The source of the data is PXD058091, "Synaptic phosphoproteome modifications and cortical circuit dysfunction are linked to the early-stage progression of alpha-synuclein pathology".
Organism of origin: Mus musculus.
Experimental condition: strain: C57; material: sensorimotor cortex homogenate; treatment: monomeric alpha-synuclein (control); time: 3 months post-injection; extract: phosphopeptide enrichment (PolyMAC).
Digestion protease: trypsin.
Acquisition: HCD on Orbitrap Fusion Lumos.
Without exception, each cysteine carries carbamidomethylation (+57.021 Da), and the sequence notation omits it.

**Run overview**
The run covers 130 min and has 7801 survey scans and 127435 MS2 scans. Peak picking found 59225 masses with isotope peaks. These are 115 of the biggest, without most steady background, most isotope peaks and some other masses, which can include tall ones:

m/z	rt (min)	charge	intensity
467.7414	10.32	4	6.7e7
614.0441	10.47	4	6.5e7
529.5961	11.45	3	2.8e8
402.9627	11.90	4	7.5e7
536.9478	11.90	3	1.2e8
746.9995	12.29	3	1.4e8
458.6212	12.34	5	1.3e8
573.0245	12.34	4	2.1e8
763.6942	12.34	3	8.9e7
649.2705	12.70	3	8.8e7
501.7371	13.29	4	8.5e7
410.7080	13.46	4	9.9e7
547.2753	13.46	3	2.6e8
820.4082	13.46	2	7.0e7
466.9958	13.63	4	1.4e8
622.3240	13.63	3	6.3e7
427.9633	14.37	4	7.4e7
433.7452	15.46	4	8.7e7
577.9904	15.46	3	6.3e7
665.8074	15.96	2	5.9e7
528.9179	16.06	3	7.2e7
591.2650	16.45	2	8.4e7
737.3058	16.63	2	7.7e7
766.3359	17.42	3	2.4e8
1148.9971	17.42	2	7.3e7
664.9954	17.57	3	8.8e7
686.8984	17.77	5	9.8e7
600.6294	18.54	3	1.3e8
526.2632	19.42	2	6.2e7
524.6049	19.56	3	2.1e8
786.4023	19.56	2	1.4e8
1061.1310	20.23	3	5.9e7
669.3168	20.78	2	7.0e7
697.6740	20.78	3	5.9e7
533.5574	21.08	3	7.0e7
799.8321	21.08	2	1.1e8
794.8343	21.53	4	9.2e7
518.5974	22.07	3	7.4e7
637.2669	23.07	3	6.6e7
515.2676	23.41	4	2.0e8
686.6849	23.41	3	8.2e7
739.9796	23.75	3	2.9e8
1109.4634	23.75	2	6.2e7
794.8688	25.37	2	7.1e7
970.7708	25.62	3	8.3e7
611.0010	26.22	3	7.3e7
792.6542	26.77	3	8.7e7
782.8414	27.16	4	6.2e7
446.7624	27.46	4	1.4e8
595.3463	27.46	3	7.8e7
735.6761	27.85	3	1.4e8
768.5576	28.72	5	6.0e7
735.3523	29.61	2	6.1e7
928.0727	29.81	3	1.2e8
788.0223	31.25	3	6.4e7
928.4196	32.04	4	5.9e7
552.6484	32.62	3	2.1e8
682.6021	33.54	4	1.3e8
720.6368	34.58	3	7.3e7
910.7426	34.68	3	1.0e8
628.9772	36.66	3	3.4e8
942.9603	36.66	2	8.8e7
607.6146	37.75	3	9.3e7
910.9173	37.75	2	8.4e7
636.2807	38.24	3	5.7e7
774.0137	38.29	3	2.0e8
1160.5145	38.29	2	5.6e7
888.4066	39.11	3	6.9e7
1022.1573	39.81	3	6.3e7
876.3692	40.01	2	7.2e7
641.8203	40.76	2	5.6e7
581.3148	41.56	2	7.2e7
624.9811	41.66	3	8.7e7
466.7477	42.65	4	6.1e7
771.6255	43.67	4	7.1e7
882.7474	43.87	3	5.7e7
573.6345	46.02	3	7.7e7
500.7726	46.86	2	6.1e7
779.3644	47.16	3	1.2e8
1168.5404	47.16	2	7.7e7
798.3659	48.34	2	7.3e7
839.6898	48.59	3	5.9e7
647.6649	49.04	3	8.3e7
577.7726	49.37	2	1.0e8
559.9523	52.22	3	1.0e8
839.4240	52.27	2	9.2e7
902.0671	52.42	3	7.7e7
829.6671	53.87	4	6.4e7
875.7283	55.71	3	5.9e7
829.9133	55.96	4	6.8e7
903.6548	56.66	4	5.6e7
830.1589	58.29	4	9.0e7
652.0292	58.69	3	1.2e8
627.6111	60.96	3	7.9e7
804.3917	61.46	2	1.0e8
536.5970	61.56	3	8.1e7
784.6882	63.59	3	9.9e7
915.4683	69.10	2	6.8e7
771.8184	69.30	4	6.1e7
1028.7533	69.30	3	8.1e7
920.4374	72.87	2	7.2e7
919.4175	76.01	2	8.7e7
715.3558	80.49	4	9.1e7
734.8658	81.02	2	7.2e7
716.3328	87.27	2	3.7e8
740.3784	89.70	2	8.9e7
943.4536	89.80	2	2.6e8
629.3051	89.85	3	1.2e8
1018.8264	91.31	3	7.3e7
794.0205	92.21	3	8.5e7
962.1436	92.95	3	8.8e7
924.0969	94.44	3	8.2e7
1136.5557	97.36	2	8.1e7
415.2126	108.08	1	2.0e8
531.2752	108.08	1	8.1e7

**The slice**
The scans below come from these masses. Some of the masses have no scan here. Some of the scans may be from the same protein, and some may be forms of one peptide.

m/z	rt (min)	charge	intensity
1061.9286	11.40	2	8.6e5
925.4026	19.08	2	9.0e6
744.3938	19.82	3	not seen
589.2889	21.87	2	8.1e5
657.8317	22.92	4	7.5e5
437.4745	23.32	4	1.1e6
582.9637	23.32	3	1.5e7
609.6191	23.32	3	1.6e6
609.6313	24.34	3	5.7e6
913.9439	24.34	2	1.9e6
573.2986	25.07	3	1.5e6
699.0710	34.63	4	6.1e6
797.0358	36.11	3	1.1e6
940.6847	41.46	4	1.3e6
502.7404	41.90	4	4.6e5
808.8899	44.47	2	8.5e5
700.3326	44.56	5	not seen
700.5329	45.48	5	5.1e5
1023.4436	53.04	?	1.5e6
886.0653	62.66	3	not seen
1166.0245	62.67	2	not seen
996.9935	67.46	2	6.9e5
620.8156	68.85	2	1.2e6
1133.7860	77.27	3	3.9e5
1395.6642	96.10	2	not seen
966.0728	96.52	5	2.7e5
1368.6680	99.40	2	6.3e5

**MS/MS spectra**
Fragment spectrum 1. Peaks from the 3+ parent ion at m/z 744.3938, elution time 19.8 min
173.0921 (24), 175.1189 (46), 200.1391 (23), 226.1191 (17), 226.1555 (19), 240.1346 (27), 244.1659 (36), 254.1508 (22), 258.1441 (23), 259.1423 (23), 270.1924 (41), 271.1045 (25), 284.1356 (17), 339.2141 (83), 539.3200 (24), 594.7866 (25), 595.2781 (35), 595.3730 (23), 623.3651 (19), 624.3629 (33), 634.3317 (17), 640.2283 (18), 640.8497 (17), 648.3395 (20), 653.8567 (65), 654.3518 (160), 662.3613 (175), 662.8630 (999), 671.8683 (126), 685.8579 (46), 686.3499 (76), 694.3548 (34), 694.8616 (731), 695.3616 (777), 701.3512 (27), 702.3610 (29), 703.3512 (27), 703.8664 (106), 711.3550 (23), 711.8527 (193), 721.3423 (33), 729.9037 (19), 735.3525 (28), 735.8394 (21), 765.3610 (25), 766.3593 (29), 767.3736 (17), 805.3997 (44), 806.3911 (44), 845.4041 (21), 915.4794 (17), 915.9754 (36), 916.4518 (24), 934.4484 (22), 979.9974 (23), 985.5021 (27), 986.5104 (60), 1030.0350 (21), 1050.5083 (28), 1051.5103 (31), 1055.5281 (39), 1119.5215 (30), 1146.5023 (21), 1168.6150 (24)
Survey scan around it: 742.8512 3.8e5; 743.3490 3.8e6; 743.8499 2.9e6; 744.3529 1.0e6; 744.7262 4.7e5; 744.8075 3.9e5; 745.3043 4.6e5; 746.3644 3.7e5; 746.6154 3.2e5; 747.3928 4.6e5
Peptide: no reliable match

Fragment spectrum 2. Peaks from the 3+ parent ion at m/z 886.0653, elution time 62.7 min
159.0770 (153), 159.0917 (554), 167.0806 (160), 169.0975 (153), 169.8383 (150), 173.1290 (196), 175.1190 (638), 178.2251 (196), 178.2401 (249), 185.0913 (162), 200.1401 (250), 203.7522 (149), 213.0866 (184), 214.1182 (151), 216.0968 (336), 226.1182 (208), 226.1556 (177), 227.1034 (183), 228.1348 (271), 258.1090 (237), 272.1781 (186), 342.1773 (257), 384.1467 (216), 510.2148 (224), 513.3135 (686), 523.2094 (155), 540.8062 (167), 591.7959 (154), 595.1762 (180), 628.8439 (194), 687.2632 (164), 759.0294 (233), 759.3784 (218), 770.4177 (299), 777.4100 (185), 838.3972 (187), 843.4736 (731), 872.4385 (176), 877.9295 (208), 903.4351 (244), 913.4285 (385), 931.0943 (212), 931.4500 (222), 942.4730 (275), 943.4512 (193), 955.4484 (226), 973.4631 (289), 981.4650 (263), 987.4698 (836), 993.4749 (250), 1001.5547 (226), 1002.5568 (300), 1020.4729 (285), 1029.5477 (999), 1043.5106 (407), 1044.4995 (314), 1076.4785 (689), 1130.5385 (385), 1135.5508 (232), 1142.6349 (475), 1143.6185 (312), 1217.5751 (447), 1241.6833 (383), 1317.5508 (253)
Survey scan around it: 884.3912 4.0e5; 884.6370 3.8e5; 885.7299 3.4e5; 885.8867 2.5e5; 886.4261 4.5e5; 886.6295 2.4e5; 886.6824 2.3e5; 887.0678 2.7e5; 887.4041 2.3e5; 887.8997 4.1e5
Peptide: TNS(+79.97)PDLDSQSLSLSSGTDQEPLQR picked at isotope +1 (confidence 80%)
Protein: Actin-binding LIM protein 2 (Ablim2, Q8BL65), if the peptide is right
Marked peaks:
175.1190 y(1)
216.0968 b(2)
513.3135 y(4)
595.1762 b(5)
770.4177 y(6)
1043.5106 y(9)
1130.5385 y(10)
1217.5751 y(11)

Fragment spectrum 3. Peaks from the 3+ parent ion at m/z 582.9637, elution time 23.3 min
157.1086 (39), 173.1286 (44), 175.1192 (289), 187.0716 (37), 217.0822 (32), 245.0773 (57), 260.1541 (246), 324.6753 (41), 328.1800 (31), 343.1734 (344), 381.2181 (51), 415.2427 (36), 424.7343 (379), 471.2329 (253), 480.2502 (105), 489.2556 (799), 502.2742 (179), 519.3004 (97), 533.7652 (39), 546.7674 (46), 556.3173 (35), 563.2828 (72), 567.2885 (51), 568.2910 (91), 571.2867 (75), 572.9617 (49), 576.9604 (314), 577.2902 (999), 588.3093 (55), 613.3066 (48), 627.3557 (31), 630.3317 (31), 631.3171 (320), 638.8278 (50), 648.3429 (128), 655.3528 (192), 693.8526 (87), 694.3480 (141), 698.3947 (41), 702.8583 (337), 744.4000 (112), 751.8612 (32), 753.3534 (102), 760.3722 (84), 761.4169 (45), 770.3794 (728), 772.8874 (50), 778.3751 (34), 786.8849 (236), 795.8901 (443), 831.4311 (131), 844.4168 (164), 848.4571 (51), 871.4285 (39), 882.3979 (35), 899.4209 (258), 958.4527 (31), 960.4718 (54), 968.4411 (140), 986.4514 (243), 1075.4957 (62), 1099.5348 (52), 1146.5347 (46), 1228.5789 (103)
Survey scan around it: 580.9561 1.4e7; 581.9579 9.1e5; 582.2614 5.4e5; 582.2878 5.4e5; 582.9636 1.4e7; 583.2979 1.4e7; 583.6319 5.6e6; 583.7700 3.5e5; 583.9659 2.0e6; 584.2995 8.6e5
Peptide: RADQLADESLESTRR (confidence 99%)
Protein: Synaptosomal-associated protein 25 (Snap25, P60879)
Marked peaks:
157.1086 y(1)-H2O
175.1192 y(1)
187.0716 int. AD
217.0822 int. ES
245.0773 int. DE
260.1541 y(4)(2+)
324.6753 y(5)(2+)
328.1800 b(6)(2+)
343.1734 b(3)
381.2181 y(6)(2+)
415.2427 y(3)-NH3
424.7343 y(7)(2+)
471.2329 b(4)
480.2502 y(8)-H2O(2+)
489.2556 y(8)(2+)
502.2742 y(4)-NH3
519.3004 y(4)
546.7674 y(9)(2+)
567.2885 b(5)-NH3
576.9604 parent-H2O(3+)
577.2902 parent-NH3(3+)
627.3557 a(6)
630.3317 y(5)-H2O
631.3171 y(5)-NH3
638.8278 y(11)(2+)
648.3429 y(5)
655.3528 b(6)
693.8526 y(12)-H2O(2+)
694.3480 y(12)-NH3(2+)
702.8583 y(12)(2+)
744.4000 y(6)-NH3
751.8612 y(13)-NH3(2+)
753.3534 b(7)-NH3
760.3722 y(13)(2+)
770.3794 b(7)
778.3751 b(14)-NH3(2+)
786.8849 b(14)(2+)
795.8901 y(14)(2+)
831.4311 y(7)-NH3
848.4571 y(7)
871.4285 a(8)
882.3979 b(8)-NH3
899.4209 b(8)
960.4718 y(8)-NH3
968.4411 b(9)-H2O
986.4514 b(9)
1075.4957 y(9)-NH3
1099.5348 b(10)
1146.5347 y(10)-NH3
1228.5789 b(11)

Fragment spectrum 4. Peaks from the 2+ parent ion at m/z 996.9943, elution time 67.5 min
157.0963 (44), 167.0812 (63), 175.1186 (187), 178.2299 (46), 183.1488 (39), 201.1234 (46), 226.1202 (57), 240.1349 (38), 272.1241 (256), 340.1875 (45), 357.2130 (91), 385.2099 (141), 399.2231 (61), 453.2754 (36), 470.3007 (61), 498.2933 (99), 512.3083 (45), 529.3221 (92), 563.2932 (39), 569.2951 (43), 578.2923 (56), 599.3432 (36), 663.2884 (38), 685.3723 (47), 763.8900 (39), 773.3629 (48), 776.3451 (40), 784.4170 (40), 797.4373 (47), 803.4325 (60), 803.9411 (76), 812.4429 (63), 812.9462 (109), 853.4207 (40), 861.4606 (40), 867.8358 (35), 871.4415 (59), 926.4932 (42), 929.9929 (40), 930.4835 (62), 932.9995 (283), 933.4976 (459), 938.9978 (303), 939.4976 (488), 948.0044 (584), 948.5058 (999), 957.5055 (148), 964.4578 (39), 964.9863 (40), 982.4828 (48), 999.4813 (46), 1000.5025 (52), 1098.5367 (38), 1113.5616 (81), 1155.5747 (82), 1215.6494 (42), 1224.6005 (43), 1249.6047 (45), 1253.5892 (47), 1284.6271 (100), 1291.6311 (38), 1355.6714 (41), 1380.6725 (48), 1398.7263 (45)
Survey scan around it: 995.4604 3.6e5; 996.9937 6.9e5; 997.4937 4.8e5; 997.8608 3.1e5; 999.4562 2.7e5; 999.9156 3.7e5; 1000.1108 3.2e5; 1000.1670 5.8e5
Peptide: GVDLLLEGVQGESS(+79.97)PTRR (confidence 70%); alternatively GVDLLLEGVQGES(+79.97)SPTRR (confidence 25%)
The fragments leave the site open.
Protein: Ribosomal protein S6 kinase delta-1 (Rps6kc1, Q8BLK9)
Marked peaks (best match):
157.0963 b(2)
175.1186 y(1)
272.1241 b(3)
357.2130 a(4)
385.2099 b(4)
399.2231 int. LEGV
470.3007 a(5)
498.2933 b(5)
529.3221 y(4)
578.2923 y(11)-H3PO4(2+)
685.3723 y(6)-H3PO4
797.4373 b(8)
812.4429 y(15)-H3PO4(2+)
812.9462 y(15)-H3PO4(2+)+i
871.4415 y(8)-H3PO4
948.0044 parent-H3PO4(2+)
948.5058 parent-H3PO4(2+)+i
999.4813 y(9)-H3PO4
1155.5747 y(11)-H3PO4
1284.6271 y(12)-H3PO4

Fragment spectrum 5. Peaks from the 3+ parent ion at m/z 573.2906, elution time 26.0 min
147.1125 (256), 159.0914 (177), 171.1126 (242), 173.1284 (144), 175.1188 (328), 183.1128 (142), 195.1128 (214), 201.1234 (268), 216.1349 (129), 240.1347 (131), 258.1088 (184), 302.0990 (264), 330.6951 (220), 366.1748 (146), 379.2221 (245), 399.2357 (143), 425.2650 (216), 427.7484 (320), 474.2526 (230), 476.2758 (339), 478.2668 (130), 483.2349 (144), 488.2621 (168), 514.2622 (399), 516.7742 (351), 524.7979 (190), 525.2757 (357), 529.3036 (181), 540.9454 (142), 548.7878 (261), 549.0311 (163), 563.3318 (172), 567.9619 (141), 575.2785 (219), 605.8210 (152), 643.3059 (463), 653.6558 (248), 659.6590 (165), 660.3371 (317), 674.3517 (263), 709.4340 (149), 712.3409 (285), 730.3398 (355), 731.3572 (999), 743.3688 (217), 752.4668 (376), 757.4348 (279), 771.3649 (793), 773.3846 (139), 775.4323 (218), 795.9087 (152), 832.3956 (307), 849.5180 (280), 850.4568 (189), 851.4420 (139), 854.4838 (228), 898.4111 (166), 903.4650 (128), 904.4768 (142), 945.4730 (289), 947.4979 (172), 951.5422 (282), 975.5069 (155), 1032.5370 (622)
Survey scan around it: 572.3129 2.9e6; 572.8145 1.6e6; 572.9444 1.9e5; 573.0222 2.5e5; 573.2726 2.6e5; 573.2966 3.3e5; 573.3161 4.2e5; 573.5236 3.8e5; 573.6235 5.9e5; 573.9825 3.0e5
Peptide: RLEDEQPPTLS(+79.97)PKK (confidence 90%); alternatively RLEDEQPPT(+79.97)LSPKK (confidence 5%)
The fragments leave the site open.
Protein: Calcium-activated potassium channel subunit alpha-1 (Kcnma1, Q08460)
Marked peaks (best match):
147.1125 y(1)
399.2357 b(3)
425.2650 y(8)-H3PO4(2+)
474.2526 y(8)(2+)
483.2349 b(8)(2+)
514.2622 b(4)
643.3059 b(5)
743.3688 a(6)
752.4668 y(7)-H3PO4
771.3649 b(6)
849.5180 y(8)-H3PO4
947.4979 y(8)

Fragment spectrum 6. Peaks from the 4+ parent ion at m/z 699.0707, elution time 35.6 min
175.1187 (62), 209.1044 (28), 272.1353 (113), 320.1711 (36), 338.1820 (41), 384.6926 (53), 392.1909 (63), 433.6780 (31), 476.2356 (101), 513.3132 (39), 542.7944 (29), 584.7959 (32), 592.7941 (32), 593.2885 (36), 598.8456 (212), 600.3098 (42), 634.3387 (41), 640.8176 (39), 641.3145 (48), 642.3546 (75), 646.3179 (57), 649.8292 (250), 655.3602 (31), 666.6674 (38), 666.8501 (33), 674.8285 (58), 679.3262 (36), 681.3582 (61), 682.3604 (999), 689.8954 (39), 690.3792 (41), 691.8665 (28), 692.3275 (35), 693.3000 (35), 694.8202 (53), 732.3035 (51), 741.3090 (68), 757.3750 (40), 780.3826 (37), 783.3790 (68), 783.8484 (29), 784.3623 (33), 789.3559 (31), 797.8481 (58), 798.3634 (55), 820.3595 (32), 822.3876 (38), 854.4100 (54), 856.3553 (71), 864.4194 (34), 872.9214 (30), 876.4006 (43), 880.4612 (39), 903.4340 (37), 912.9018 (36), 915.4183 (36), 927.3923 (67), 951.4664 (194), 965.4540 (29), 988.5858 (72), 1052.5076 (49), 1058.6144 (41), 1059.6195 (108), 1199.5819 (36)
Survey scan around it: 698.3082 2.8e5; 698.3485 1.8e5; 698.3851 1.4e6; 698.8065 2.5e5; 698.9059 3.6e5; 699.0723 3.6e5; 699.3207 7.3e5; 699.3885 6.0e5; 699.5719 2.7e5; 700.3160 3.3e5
Peptide: RN(+0.98)SSPRSPTNSS(+79.97)EIFTPAHEENVR (confidence 85%)
Protein: Mapk-regulated corepressor-interacting protein 1 (Mcrip1, Q3UGS4)
Marked peaks:
175.1187 y(1)
272.1353 b(2)
384.6926 b(7)-H2O(2+)
392.1909 y(6)(2+)
476.2356 y(8)(2+)
593.2885 b(11)(2+)
646.3179 y(5)
692.3275 b(13)-H3PO4(2+)
694.8202 parent-NH3(4+)
732.3035 b(13)-H2O(2+)
741.3090 b(13)(2+)
783.3790 y(6)
797.8481 b(14)(2+)
822.3876 b(15)-H3PO4(2+)
854.4100 y(7)
872.9214 b(16)-H3PO4(2+)
912.9018 b(16)-H2O(2+)
951.4664 y(8)
1052.5076 y(9)
1199.5819 y(10)

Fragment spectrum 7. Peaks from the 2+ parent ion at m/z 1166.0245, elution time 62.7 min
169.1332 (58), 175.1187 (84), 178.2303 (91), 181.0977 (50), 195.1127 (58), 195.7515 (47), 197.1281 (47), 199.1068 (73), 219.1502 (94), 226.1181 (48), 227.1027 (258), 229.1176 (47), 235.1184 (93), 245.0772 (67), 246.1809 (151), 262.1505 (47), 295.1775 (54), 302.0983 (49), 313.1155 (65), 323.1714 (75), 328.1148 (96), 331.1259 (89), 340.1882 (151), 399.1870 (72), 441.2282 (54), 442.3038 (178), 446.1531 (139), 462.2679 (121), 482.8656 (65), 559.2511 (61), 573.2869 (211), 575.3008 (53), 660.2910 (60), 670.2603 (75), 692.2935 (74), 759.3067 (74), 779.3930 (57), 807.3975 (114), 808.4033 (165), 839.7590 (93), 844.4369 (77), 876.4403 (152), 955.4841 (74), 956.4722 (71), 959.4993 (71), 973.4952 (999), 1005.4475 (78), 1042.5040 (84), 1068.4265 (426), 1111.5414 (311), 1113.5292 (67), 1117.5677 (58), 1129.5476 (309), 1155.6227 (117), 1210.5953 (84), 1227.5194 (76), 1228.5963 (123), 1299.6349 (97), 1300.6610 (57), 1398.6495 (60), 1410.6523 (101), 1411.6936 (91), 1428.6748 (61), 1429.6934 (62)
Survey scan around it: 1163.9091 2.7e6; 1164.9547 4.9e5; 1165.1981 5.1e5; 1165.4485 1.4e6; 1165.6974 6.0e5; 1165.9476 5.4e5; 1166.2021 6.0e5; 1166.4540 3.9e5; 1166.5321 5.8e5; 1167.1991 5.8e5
Peptide: VFSGGEDLEAVSS(+79.97)PPTSESLSR (confidence 95%)
Protein: Ribosomal protein S6 kinase delta-1 (Rps6kc1, Q8BLK9)
Marked peaks:
175.1187 y(1)
219.1502 a(2)
262.1505 y(2)
302.0983 int. GED
331.1259 int. SGGE
462.2679 y(4)
559.2511 b(6)-H2O
692.2935 b(7)
779.3930 y(7)
876.4403 y(8)
955.4841 y(9)-H2O
956.4722 y(9)-NH3
973.4952 y(9)
1005.4475 b(10)
1042.5040 y(10)-H3PO4
1129.5476 y(11)-H3PO4
1227.5194 y(11)
1228.5963 y(12)-H3PO4
1299.6349 y(13)-H3PO4
1428.6748 y(14)-H3PO4

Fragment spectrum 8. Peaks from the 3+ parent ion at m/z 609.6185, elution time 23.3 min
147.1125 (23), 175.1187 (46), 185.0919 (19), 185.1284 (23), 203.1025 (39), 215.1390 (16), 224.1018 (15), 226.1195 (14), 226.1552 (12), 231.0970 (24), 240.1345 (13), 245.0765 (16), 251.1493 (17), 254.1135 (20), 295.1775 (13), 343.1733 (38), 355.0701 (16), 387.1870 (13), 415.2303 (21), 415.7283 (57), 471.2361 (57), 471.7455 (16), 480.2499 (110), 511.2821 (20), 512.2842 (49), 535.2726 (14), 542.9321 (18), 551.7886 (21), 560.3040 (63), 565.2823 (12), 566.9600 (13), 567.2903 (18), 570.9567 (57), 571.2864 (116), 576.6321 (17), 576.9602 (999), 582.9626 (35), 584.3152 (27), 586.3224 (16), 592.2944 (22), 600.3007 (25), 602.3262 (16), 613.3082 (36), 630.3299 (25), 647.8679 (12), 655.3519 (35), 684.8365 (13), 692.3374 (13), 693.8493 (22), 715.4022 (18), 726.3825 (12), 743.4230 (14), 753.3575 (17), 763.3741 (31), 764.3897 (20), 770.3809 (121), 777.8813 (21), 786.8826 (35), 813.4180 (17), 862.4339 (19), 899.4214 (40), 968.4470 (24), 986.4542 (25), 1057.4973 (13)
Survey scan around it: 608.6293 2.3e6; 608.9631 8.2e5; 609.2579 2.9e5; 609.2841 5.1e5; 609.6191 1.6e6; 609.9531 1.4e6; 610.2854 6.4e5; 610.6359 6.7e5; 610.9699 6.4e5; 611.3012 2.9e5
Against scan 3, this peptide measures about 79.96 Da heavier. The peaks in common include scan 3's b(3), b(4), b(6), b(7), b(8), b(9) and y(1).
Peptide: RADQLADESLES(+79.97)TRR (confidence 60%); alternatively RADQLADESLEST(+79.97)RR (confidence 35%)
The fragments leave the site open.
Protein: Synaptosomal-associated protein 25 (Snap25, P60879)
Marked peaks (best match):
175.1187 y(1)
185.1284 int. LA
245.0765 int. DE
251.1493 y(4)-H3PO4(2+)
343.1733 b(3)
415.7283 y(7)-H3PO4(2+)
471.2361 b(4)
480.2499 y(8)-H3PO4(2+)
567.2903 b(5)-NH3
576.9602 parent-H3PO4(3+)
584.3152 b(5)
630.3299 y(5)-H3PO4
655.3519 b(6)
693.8493 y(12)-H3PO4(2+)
743.4230 y(6)-H3PO4
753.3575 b(7)-NH3
770.3809 b(7)
777.8813 b(14)-H3PO4(2+)
786.8826 y(14)-H3PO4(2+)
899.4214 b(8)
968.4470 b(9)-H2O
986.4542 b(9)

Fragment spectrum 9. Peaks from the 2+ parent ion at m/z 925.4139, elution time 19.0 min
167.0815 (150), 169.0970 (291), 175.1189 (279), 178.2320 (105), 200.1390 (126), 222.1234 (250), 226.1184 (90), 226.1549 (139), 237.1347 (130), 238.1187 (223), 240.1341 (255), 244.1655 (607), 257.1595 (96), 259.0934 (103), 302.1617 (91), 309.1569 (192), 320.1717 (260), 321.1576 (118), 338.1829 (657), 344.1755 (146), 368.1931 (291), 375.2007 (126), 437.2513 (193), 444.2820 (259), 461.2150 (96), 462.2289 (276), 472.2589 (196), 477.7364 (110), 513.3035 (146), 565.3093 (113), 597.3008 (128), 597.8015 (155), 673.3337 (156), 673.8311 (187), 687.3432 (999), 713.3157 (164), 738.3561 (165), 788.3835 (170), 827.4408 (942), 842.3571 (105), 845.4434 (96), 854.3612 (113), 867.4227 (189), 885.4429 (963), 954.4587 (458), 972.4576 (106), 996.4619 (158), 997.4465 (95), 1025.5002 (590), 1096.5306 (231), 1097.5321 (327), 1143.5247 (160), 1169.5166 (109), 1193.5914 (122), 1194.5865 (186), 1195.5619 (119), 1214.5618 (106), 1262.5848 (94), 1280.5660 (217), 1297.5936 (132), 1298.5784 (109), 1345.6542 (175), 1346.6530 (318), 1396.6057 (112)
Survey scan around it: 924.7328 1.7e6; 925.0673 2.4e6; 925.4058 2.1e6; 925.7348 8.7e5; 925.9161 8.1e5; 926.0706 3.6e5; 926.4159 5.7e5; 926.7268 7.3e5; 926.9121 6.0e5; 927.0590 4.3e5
Peptide: LSHVQSQTN(+0.98)GGT(+79.97)SPMPK (confidence 90%)
Protein: Leucine-rich repeat and fibronectin type-III domain-containing protein 4 (Lrfn4, Q80XU8)
Marked peaks:
226.1549 y(2)-H2O
244.1655 y(2)
320.1717 b(3)-H2O
338.1829 b(3)
437.2513 b(4)
472.2589 y(4)
565.3093 b(5)

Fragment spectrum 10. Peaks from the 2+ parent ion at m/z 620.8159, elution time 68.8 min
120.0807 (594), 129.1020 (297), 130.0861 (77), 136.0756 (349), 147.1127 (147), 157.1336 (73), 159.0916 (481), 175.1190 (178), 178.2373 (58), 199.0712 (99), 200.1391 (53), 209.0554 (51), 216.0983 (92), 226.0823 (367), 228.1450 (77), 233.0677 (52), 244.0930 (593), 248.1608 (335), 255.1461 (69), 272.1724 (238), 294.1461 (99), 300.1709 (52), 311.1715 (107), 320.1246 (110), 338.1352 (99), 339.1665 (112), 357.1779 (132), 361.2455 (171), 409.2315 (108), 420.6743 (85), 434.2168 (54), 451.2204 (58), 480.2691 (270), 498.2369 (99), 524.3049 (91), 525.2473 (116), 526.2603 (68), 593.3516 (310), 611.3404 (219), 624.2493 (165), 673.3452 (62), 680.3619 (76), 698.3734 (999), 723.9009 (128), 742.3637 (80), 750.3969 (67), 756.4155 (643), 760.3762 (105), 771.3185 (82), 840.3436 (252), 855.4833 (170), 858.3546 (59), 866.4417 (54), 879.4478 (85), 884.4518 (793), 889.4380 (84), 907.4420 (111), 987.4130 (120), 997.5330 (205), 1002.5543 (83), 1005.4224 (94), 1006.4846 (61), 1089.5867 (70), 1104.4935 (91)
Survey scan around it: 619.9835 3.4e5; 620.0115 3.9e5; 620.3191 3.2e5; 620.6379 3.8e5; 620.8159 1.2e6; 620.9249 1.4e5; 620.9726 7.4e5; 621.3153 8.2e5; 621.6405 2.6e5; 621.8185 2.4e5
Peptide: ENLWSSYLTK (confidence 99%)
Protein: Solute carrier family 12 member 5 (Slc12a5, Q91V14)
Marked peaks:
129.1020 y(1)-H2O
130.0861 y(1)-NH3
136.0756 immonium Y
147.1127 y(1)
159.0916 immonium W
216.0983 a(2)
226.0823 b(2)-H2O
244.0930 b(2)
248.1608 y(2)
300.1709 int. LW
320.1246 int. SSY-H2O
338.1352 int. SSY
339.1665 b(3)-H2O
357.1779 b(3)
361.2455 y(3)
434.2168 y(7)-NH3(2+)
451.2204 int. SSYL
524.3049 y(4)
525.2473 b(4)-H2O
611.3404 y(5)
680.3619 y(6)-H2O
698.3734 y(6)
866.4417 y(7)-H2O
884.4518 y(7)
997.5330 y(8)

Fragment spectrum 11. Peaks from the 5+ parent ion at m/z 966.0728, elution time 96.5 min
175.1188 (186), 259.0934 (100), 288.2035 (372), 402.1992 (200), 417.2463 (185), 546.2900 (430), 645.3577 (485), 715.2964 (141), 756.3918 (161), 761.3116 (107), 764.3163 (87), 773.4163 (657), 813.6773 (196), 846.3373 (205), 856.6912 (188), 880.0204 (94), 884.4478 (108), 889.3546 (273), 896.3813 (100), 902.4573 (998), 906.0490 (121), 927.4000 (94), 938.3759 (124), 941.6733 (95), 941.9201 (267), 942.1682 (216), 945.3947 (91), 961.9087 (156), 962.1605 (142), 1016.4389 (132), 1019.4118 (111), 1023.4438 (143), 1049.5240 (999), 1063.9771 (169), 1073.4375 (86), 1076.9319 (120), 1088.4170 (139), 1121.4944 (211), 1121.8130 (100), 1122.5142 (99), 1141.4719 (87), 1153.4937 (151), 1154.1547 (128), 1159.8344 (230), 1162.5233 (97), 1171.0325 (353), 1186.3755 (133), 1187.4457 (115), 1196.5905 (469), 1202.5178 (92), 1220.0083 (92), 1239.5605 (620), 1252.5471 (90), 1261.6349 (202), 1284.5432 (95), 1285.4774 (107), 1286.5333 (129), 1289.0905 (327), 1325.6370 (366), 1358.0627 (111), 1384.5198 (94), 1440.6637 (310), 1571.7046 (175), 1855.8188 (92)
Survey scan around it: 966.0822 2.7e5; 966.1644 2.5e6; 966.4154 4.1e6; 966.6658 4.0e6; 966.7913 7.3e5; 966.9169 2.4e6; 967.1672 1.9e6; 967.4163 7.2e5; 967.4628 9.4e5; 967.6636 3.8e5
Peptide: not identified

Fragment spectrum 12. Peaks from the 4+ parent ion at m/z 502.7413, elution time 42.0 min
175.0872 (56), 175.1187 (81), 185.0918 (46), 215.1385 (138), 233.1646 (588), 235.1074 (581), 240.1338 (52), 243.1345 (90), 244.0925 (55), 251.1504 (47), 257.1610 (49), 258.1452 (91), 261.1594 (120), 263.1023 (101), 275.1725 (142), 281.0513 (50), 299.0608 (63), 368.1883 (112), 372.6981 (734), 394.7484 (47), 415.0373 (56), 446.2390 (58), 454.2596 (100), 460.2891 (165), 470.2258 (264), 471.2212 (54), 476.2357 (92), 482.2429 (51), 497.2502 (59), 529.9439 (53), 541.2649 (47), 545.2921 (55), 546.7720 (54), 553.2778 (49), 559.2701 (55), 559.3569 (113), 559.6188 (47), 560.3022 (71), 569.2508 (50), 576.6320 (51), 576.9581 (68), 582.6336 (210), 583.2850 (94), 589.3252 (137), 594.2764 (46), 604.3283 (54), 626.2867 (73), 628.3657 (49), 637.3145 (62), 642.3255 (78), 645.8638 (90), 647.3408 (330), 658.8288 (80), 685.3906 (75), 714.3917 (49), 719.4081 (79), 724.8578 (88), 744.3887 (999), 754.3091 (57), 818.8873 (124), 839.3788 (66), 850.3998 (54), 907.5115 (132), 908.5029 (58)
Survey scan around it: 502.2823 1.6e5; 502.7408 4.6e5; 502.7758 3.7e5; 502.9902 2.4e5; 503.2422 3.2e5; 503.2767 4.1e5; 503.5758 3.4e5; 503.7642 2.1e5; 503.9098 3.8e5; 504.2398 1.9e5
Peptide: IEEGMDQINKDMKEAEK (confidence 90%)
Protein: Synaptosomal-associated protein 25 (Snap25, P60879)
Marked peaks:
215.1385 a(2)
243.1345 b(2)
258.1452 y(2)-H2O
368.1883 y(6)(2+)
476.2357 y(4)
546.7720 y(9)(2+)
604.3283 y(5)
658.8288 y(11)-NH3(2+)
724.8578 y(12)(2+)
818.8873 y(14)(2+)
850.3998 y(7)

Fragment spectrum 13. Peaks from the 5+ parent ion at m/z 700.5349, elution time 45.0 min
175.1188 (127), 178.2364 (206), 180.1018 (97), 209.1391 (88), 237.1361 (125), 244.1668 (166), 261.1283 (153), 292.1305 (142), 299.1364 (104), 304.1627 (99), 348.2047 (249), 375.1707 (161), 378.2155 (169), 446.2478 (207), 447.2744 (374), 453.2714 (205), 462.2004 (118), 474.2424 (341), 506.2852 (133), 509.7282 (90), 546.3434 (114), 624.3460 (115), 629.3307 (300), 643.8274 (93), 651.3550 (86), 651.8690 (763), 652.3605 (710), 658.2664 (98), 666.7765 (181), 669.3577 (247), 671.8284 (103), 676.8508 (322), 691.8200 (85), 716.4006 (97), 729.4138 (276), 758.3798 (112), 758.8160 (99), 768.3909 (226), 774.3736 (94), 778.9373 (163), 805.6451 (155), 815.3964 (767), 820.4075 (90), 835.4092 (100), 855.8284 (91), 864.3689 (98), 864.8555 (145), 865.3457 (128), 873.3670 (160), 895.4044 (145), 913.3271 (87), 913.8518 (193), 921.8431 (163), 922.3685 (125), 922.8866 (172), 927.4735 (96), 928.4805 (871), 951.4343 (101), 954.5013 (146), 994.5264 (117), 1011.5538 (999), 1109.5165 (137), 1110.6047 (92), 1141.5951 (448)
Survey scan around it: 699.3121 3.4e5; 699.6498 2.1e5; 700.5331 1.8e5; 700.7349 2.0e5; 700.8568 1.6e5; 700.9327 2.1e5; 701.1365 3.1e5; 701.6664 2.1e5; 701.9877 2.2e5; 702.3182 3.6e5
Peptide: QMSDRRENDMS(+79.97)PSNNVVPIHVPPTTENKPK picked at isotope +1 (confidence 40%); alternatively QMSDRRENDMS(+79.97)PSNN(+0.98)VVPIHVPPTTENKPK (confidence 20%); alternatively QMSDRRENDMS(+79.97)PSN(+0.98)NVVPIHVPPTTENKPK (confidence 15%); alternatively QMSDRREN(+0.98)DMS(+79.97)PSNNVVPIHVPPTTENKPK (confidence 5%)
The 1 Da shift has two readings: isotope or deamidation.
Protein: Ras-related protein Rab-11A (Rab11a, P62492), if the peptide is right
Marked peaks (best match):
244.1668 y(2)
299.1364 int. PSN
348.2047 int. PIH
447.2744 int. VPIH
506.2852 y(9)(2+)
624.3460 y(11)(2+)
666.7765 b(11)-H3PO4(2+)
716.4006 y(6)
729.4138 y(13)(2+)
758.8160 b(13)-H3PO4(2+)
774.3736 b(6)
778.9373 y(14)(2+)
855.8284 b(14)-H2O(2+)
913.3271 b(15)-NH3(2+)
921.8431 b(15)(2+)
994.5264 y(9)-NH3
1011.5538 y(9)

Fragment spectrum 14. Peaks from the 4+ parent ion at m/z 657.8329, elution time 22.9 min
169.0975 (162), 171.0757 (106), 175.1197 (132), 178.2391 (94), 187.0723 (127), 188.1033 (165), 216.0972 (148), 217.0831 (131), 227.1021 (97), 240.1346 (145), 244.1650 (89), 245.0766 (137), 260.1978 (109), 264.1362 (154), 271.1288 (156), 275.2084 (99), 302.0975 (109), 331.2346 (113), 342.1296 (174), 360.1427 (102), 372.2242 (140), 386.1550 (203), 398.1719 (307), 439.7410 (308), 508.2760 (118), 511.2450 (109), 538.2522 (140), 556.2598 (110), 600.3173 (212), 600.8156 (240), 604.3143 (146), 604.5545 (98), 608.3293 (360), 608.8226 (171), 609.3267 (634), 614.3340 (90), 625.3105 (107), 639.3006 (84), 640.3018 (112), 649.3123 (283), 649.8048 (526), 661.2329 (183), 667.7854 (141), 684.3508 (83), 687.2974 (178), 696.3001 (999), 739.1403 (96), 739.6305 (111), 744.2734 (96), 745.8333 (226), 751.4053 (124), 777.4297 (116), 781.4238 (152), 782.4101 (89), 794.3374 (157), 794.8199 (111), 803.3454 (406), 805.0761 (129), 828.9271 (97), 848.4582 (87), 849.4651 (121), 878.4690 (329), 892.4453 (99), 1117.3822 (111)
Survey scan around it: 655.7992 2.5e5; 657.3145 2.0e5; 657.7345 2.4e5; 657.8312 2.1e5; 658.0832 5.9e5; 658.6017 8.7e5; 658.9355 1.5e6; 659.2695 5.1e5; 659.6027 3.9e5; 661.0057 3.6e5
Peptide: NTPAASTTQLKSS(+79.97)PSKAPPSGPAPAGK (confidence 30%); alternatively NTPAASTTQLKSSPS(+79.97)KAPPSGPAPAGK (confidence 10%); alternatively NTPAAS(+79.97)TTQLKSSPSKAPPSGPAPAGK (confidence 5%)
The fragments leave the site open.
Protein: Coiled-coil and C2 domain-containing protein 1A (Cc2d1a, Q8K1A6), if the peptide is right
Marked peaks (best match):
188.1033 a(2)
216.0972 b(2)
372.2242 y(4)
439.7410 y(10)(2+)
600.8156 b(12)(2+)
781.4238 y(9)
805.0761 y(25)(3+)
878.4690 y(10)

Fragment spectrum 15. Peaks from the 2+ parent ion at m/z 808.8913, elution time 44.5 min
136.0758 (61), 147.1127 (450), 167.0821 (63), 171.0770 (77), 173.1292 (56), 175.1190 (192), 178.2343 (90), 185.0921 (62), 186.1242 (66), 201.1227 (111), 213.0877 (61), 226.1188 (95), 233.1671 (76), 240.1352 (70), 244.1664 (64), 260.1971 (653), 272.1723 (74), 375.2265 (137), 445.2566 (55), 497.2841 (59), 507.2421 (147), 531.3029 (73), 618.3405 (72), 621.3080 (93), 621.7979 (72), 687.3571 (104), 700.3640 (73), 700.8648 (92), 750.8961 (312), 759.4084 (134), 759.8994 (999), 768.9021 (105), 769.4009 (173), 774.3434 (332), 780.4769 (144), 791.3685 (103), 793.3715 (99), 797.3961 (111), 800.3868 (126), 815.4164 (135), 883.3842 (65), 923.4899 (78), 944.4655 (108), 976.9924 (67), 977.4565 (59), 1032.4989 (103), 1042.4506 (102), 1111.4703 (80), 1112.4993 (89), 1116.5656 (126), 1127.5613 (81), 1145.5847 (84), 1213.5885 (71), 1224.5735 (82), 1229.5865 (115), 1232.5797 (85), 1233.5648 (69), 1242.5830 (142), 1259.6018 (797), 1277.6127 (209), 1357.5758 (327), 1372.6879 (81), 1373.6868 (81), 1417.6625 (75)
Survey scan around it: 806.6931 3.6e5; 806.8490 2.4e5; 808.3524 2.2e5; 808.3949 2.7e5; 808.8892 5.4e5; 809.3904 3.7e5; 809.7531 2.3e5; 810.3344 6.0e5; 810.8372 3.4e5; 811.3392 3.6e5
Peptide: FLNRSS(+79.97)QESLDIK (confidence 95%)
Protein: Ribosomal protein S6 kinase delta-1 (Rps6kc1, Q8BLK9)
Marked peaks:
147.1127 y(1)
173.1292 int. SL-CO
201.1227 int. SL
233.1671 a(2)
260.1971 y(2)
375.2265 y(3)
531.3029 b(4)
618.3405 b(5)
621.7979 y(10)(2+)
687.3571 b(6)-H3PO4
759.8994 parent-H3PO4(2+)
800.3868 parent-NH3(2+)
815.4164 b(7)-H3PO4
944.4655 b(8)-H3PO4
1042.4506 b(8)
1111.4703 b(9)-H2O
1224.5735 y(10)-H2O
1242.5830 y(10)
1259.6018 b(11)-H3PO4
1357.5758 b(11)
1372.6879 b(12)-H3PO4
1373.6868 b(12)-H3PO4+i

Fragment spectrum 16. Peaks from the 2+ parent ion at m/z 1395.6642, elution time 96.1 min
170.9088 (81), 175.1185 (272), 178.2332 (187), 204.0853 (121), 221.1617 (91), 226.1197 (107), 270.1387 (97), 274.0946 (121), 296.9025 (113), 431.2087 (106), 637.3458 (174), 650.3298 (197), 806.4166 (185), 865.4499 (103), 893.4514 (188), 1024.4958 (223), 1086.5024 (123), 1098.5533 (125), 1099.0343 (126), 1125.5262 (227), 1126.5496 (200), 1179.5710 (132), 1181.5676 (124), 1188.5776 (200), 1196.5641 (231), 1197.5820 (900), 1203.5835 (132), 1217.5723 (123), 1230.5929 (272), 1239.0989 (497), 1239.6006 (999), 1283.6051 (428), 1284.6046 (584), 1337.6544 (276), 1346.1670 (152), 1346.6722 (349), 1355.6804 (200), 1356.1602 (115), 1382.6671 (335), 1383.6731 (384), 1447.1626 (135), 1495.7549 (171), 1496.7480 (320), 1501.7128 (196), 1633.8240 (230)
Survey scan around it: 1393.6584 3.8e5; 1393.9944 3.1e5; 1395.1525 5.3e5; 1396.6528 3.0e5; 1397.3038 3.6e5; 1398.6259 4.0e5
Peptide: LTT(+79.97)PTYGDLNHLVSATMSGVTTCLR picked at isotope +2 (confidence 45%); alternatively LT(+79.97)TPTYGDLNHLVSATMSGVTTCLR picked at isotope +2 (confidence 25%); alternatively LTTPT(+79.97)YGDLNHLVSATMSGVTTCLR picked at isotope +2 (confidence 15%)
The fragments leave the site open.
Protein: Tubulin beta-5 chain (Tubb5, P99024) (or a close relative)
Marked peaks (best match):
175.1185 y(1)
431.2087 y(3)-NH3
650.3298 y(5)
806.4166 y(7)
893.4514 y(8)
1024.4958 y(9)
1125.5262 y(10)
1179.5710 y(11)-NH3
1188.5776 y(22)-NH3(2+)
1196.5641 y(11)
1283.6051 y(12)
1284.6046 y(12)+i
1382.6671 y(13)
1383.6731 y(13)+i
1495.7549 y(14)
1496.7480 y(14)+i

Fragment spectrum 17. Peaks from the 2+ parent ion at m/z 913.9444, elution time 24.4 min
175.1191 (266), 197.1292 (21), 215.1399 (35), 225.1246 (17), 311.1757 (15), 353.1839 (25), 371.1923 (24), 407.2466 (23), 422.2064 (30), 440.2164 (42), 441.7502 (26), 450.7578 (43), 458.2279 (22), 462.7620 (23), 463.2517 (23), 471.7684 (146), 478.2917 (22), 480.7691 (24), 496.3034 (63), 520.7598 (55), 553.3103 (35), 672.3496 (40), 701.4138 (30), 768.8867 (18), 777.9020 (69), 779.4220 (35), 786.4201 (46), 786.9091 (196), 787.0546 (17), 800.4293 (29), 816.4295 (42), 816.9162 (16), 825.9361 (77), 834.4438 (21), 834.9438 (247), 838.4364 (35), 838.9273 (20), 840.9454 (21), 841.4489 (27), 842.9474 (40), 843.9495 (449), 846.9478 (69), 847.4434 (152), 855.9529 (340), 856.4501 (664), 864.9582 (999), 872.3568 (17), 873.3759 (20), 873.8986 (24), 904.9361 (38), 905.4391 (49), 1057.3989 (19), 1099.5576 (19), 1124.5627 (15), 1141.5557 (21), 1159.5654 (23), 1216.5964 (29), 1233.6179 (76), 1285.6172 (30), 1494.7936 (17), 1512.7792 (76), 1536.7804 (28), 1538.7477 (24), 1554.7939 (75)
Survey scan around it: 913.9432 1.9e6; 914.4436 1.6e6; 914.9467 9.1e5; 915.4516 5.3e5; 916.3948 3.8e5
Peptide: EIQSITDESRGS(+79.97)IRR (confidence 90%); alternatively EIQSITDES(+79.97)RGSIRR (confidence 5%)
The fragments leave the site open.
Protein: Solute carrier family 12 member 5 (Slc12a5, Q91V14)
Marked peaks (best match):
175.1191 y(1)
215.1399 a(2)
225.1246 b(2)-H2O
353.1839 b(3)-H2O
371.1923 b(3)
407.2466 y(7)-H3PO4(2+)
440.2164 b(4)-H2O
458.2279 b(4)
471.7684 y(8)-H3PO4(2+)
520.7598 y(8)(2+)
553.3103 b(5)-H2O
672.3496 b(6)
777.9020 b(14)-H3PO4(2+)
800.4293 y(14)-H3PO4(2+)
864.9582 parent-H3PO4(2+)
904.9361 parent-H2O(2+)
905.4391 parent-NH3(2+)
1141.5557 b(10)-H2O
1159.5654 b(10)
1216.5964 b(11)
1285.6172 b(12)-H3PO4
1554.7939 b(14)-H3PO4

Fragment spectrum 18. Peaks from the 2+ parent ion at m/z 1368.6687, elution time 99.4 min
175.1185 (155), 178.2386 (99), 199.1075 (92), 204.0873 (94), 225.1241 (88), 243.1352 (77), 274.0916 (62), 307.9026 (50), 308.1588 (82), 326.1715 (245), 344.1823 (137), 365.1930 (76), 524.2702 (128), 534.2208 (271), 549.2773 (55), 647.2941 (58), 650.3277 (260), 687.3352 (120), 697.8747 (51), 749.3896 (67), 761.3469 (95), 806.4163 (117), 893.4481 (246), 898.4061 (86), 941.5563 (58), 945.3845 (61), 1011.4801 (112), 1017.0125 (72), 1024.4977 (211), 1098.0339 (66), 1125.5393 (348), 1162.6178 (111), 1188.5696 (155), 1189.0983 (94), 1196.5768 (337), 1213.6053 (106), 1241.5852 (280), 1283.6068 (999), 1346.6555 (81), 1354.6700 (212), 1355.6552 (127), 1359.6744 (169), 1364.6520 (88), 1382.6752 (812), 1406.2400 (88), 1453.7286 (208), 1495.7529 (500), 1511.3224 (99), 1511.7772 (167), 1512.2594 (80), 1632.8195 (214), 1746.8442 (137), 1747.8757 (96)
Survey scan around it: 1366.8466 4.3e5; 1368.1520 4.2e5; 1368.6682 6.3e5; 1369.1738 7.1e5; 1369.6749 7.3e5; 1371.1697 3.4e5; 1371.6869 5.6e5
Peptide: (+27.99)-LTTPTYGDLNHLVSATMSGVTTCLR (confidence 90%)
Protein: Tubulin beta-5 chain (Tubb5, P99024) (or a close relative)
Marked peaks:
175.1185 y(1)
199.1075 int. TP
225.1241 b(2)-H2O
243.1352 b(2)
326.1715 b(3)-H2O
344.1823 b(3)
365.1930 int. LNH
524.2702 b(5)-H2O
534.2208 int. PTYGD
549.2773 y(4)
650.3277 y(5)
687.3352 b(6)-H2O
749.3896 y(6)
806.4163 y(7)
893.4481 y(8)
1024.4977 y(9)
1098.0339 y(20)(2+)
1125.5393 y(10)
1188.5696 y(22)-NH3(2+)
1196.5768 y(11)
1241.5852 b(11)
1283.6068 y(12)
1354.6700 b(12)
1359.6744 parent-H2O(2+)
1364.6520 y(13)-H2O
1382.6752 y(13)
1453.7286 b(13)
1495.7529 y(14)
1632.8195 y(15)
1746.8442 y(16)

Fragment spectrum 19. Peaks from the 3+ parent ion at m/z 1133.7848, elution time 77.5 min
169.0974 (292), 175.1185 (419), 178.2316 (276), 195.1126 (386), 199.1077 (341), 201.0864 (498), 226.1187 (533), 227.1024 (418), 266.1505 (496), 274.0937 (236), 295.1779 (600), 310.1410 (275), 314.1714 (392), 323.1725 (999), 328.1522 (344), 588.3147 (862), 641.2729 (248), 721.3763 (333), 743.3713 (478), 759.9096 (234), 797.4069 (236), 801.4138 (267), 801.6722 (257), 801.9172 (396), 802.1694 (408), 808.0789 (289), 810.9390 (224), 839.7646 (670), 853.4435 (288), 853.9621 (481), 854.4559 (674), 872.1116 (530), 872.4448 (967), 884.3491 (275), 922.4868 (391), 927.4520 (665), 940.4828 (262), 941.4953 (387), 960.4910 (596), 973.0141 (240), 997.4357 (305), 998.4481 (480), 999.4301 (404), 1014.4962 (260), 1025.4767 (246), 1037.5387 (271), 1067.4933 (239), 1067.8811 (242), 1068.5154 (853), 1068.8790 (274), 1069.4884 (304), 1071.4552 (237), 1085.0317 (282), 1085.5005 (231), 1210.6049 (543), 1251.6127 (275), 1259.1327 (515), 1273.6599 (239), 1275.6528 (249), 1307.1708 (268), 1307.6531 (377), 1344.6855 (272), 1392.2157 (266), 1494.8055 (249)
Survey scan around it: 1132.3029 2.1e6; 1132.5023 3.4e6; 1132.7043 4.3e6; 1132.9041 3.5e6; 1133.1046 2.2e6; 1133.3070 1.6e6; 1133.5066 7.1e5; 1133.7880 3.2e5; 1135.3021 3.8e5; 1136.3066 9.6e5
Peptide: unknown

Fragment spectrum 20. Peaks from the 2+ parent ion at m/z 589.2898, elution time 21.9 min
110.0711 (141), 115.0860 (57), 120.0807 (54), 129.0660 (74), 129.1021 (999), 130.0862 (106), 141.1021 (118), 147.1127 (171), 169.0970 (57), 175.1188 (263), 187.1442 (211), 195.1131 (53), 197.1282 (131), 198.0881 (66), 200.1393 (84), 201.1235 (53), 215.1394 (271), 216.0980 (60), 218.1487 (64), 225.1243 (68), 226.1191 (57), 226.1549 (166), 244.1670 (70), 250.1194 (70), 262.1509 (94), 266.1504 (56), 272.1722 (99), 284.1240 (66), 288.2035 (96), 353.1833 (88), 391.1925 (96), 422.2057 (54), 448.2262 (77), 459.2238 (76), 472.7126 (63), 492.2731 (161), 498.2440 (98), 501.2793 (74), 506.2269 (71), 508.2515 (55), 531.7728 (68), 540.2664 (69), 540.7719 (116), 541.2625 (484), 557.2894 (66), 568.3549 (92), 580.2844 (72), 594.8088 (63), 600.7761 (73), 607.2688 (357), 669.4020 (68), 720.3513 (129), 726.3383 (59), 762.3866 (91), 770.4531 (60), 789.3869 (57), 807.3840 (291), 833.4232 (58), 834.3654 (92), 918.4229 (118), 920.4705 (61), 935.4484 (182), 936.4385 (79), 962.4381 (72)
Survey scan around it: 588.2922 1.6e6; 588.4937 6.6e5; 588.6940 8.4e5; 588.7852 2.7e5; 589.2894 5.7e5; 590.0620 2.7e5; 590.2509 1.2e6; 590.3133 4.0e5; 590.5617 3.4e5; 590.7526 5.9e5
Peptide: EIQSITDESR (confidence 99%)
Protein: Solute carrier family 12 member 5 (Slc12a5, Q91V14)
Marked peaks:
175.1188 y(1)
215.1394 a(2)
225.1243 b(2)-H2O
262.1509 y(2)
353.1833 b(3)-H2O
391.1925 y(3)
459.2238 y(8)-H2O(2+)
580.2844 parent-H2O(2+)
607.2688 y(5)
720.3513 y(6)
807.3840 y(7)
918.4229 y(8)-NH3
935.4484 y(8)

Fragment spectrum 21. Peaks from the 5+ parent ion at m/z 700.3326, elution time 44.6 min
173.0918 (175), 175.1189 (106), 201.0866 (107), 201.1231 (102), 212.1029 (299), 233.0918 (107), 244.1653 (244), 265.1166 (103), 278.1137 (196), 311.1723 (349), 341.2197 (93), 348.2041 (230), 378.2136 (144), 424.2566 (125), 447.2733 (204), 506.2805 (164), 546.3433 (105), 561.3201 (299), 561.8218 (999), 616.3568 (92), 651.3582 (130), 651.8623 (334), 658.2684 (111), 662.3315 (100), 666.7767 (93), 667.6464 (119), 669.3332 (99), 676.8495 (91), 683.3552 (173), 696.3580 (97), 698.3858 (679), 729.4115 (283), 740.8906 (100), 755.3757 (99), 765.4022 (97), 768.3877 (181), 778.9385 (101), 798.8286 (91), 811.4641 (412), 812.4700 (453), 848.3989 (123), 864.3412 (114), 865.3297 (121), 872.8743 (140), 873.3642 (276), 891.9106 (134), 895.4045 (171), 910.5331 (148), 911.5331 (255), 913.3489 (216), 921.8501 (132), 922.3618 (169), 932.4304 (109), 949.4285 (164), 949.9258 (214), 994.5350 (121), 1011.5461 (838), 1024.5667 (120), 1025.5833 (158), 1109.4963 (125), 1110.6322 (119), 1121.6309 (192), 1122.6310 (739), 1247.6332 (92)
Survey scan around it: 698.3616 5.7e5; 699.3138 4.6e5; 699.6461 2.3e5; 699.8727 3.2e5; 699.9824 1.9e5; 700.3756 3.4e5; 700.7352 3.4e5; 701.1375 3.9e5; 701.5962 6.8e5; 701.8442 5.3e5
Peptide: QMSDRRENDMS(+79.97)PSNNVVPIHVPPTTENKPK (confidence 50%); alternatively QMS(+79.97)DRRENDMSPSNNVVPIHVPPTTENKPK (confidence 10%)
The fragments leave the site open.
Protein: Ras-related protein Rab-11A (Rab11a, P62492), if the peptide is right
Marked peaks (best match):
244.1653 y(2)
348.2041 int. PIH
447.2733 int. VPIH
506.2805 y(9)(2+)
666.7767 b(11)-H3PO4(2+)
698.3858 y(6)-H2O
729.4115 y(13)(2+)
778.9385 y(14)(2+)
872.8743 b(15)-H3PO4(2+)
913.3489 b(15)-NH3(2+)
921.8501 b(15)(2+)
994.5350 y(9)-NH3
1011.5461 y(9)
1110.6322 y(10)

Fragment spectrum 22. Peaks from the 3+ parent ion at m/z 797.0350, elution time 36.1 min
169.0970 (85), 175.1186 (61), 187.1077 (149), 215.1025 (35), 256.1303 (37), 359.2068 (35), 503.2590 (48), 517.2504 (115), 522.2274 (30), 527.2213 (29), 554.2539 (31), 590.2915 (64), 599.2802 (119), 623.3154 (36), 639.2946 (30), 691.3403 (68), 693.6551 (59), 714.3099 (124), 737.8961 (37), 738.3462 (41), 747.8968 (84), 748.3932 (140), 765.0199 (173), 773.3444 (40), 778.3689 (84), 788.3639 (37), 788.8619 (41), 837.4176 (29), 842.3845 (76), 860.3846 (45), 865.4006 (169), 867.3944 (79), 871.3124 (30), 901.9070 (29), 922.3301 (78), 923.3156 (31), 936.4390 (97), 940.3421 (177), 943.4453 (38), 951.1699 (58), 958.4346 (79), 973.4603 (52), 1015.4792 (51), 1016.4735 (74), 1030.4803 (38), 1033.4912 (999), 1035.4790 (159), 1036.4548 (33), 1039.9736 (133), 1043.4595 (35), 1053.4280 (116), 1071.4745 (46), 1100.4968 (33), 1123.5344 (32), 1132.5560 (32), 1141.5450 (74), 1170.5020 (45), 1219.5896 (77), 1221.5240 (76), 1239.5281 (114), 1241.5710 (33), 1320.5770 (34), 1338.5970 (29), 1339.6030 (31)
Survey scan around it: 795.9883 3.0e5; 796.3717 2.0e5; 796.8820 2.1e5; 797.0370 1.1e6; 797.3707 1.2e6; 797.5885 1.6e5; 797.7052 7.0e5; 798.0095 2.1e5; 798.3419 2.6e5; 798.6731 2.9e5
Peptide: ETRTS(+79.97)SESIVSVPASSTSGSPSR (confidence 35%); alternatively ETRTSS(+79.97)ESIVSVPASSTSGSPSR (confidence 25%); alternatively ETRT(+79.97)SSESIVSVPASSTSGSPSR (confidence 20%); alternatively ET(+79.97)RTSSESIVSVPASSTSGSPSR (confidence 15%)
The fragments leave the site open.
Protein: Actin-binding LIM protein 2 (Ablim2, Q8BL65)
Marked peaks (best match):
169.0970 int. PA
175.1186 y(1)
187.1077 int. VS
256.1303 int. PAS
359.2068 y(3)
503.2590 y(5)
517.2504 y(11)(2+)
527.2213 b(9)-H2O(2+)
590.2915 y(6)
691.3403 y(7)
773.3444 b(7)-H3PO4
778.3689 y(8)
860.3846 b(8)-H3PO4
865.4006 y(9)
871.3124 b(7)
936.4390 y(10)
940.3421 b(8)-H2O
973.4603 b(9)-H3PO4
1015.4792 y(11)-H2O
1016.4735 y(11)-NH3
1033.4912 y(11)
1053.4280 b(9)-H2O
1071.4745 y(21)-NH3(2+)
1132.5560 y(12)
1170.5020 b(10)
1219.5896 y(13)
1239.5281 b(11)-H2O
1338.5970 b(12)-H2O
1339.6030 b(12)-H2O+i

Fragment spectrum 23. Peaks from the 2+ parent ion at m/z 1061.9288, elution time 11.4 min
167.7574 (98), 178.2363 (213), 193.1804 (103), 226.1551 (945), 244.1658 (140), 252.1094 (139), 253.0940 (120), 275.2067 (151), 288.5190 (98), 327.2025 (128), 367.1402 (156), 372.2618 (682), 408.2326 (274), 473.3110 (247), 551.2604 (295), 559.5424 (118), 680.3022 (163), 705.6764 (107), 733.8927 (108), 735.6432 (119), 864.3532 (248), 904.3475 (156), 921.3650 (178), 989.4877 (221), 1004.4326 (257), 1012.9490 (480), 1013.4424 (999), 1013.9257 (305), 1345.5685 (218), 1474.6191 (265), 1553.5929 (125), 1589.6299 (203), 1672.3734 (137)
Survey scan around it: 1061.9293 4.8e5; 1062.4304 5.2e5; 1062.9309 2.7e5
Peptide: LANHDEGS(+79.97)DDEEEETPKK (confidence 90%)
Protein: Coiled-coil and C2 domain-containing protein 1A (Cc2d1a, Q8K1A6)
Marked peaks:
275.2067 y(2)
327.2025 int. TPK
367.1402 int. NHD
372.2618 y(3)
473.3110 y(4)
551.2604 b(5)
680.3022 b(6)
989.4877 y(8)
1012.9490 parent-H3PO4(2+)
1013.4424 parent-H3PO4(2+)+i
1474.6191 y(13)-H3PO4

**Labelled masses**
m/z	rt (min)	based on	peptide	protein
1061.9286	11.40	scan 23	LANHDEGS(+79.97)DDEEEETPKK	Cc2d1a
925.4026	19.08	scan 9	LSHVQSQTN(+0.98)GGT(+79.97)SPMPK	Lrfn4
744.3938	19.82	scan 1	unknown	-
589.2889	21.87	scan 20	EIQSITDESR	Slc12a5
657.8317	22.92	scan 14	NTPAASTTQLKSS(+79.97)PSKAPPSGPAPAGK (only a guess)	Cc2d1a, if the peptide is right
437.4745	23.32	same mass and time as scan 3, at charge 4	RADQLADESLESTRR	Snap25
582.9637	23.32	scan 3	RADQLADESLESTRR	Snap25
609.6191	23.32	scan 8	RADQLADESLES(+79.97)TRR (site uncertain)	Snap25
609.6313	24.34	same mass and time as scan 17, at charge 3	EIQSITDESRGS(+79.97)IRR (site uncertain)	Slc12a5
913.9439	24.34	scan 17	EIQSITDESRGS(+79.97)IRR (site uncertain)	Slc12a5
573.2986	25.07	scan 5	RLEDEQPPTLS(+79.97)PKK (site uncertain)	Kcnma1
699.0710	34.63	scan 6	RN(+0.98)SSPRSPTNSS(+79.97)EIFTPAHEENVR	Mcrip1
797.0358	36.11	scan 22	ETRTS(+79.97)SESIVSVPASSTSGSPSR (site uncertain)	Ablim2
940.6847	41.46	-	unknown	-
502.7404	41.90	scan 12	IEEGMDQINKDMKEAEK	Snap25
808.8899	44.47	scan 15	FLNRSS(+79.97)QESLDIK	Rps6kc1
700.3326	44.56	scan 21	QMSDRRENDMS(+79.97)PSNNVVPIHVPPTTENKPK (uncertain)	Rab11a, if the peptide is right
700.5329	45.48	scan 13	QMSDRRENDMS(+79.97)PSNNVVPIHVPPTTENKPK picked at isotope +1 (only a guess)	Rab11a, if the peptide is right
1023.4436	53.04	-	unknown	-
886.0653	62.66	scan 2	TNS(+79.97)PDLDSQSLSLSSGTDQEPLQR picked at isotope +1 (uncertain)	Ablim2, if the peptide is right
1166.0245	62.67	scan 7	VFSGGEDLEAVSS(+79.97)PPTSESLSR	Rps6kc1
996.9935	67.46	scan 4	GVDLLLEGVQGESS(+79.97)PTRR (site uncertain)	Rps6kc1
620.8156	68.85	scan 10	ENLWSSYLTK	Slc12a5
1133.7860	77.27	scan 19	unknown	-
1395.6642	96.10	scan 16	LTT(+79.97)PTYGDLNHLVSATMSGVTTCLR picked at isotope +2 (site uncertain)	Tubb5 (or a close relative)
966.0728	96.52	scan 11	unknown	-
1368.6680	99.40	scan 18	(+27.99)-LTTPTYGDLNHLVSATMSGVTTCLR	Tubb5 (or a close relative)

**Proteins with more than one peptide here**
- Scans 3, 8 and 12: 2 peptides of Synaptosomal-associated protein 25 (Snap25, P60879). These scans cover residues 17-31 and 60-76 of its 206 residues.
- Scans 4, 7 and 15: 3 peptides of Ribosomal protein S6 kinase delta-1 (Rps6kc1, Q8BLK9). These scans cover residues 268-285, 418-430 and 565-586 of its 1056 residues.
- Scans 10, 17 and 20: 3 peptides of Solute carrier family 12 member 5 (Slc12a5, Q91V14). These scans cover residues 379-388 and 952-966 of its 1138 residues.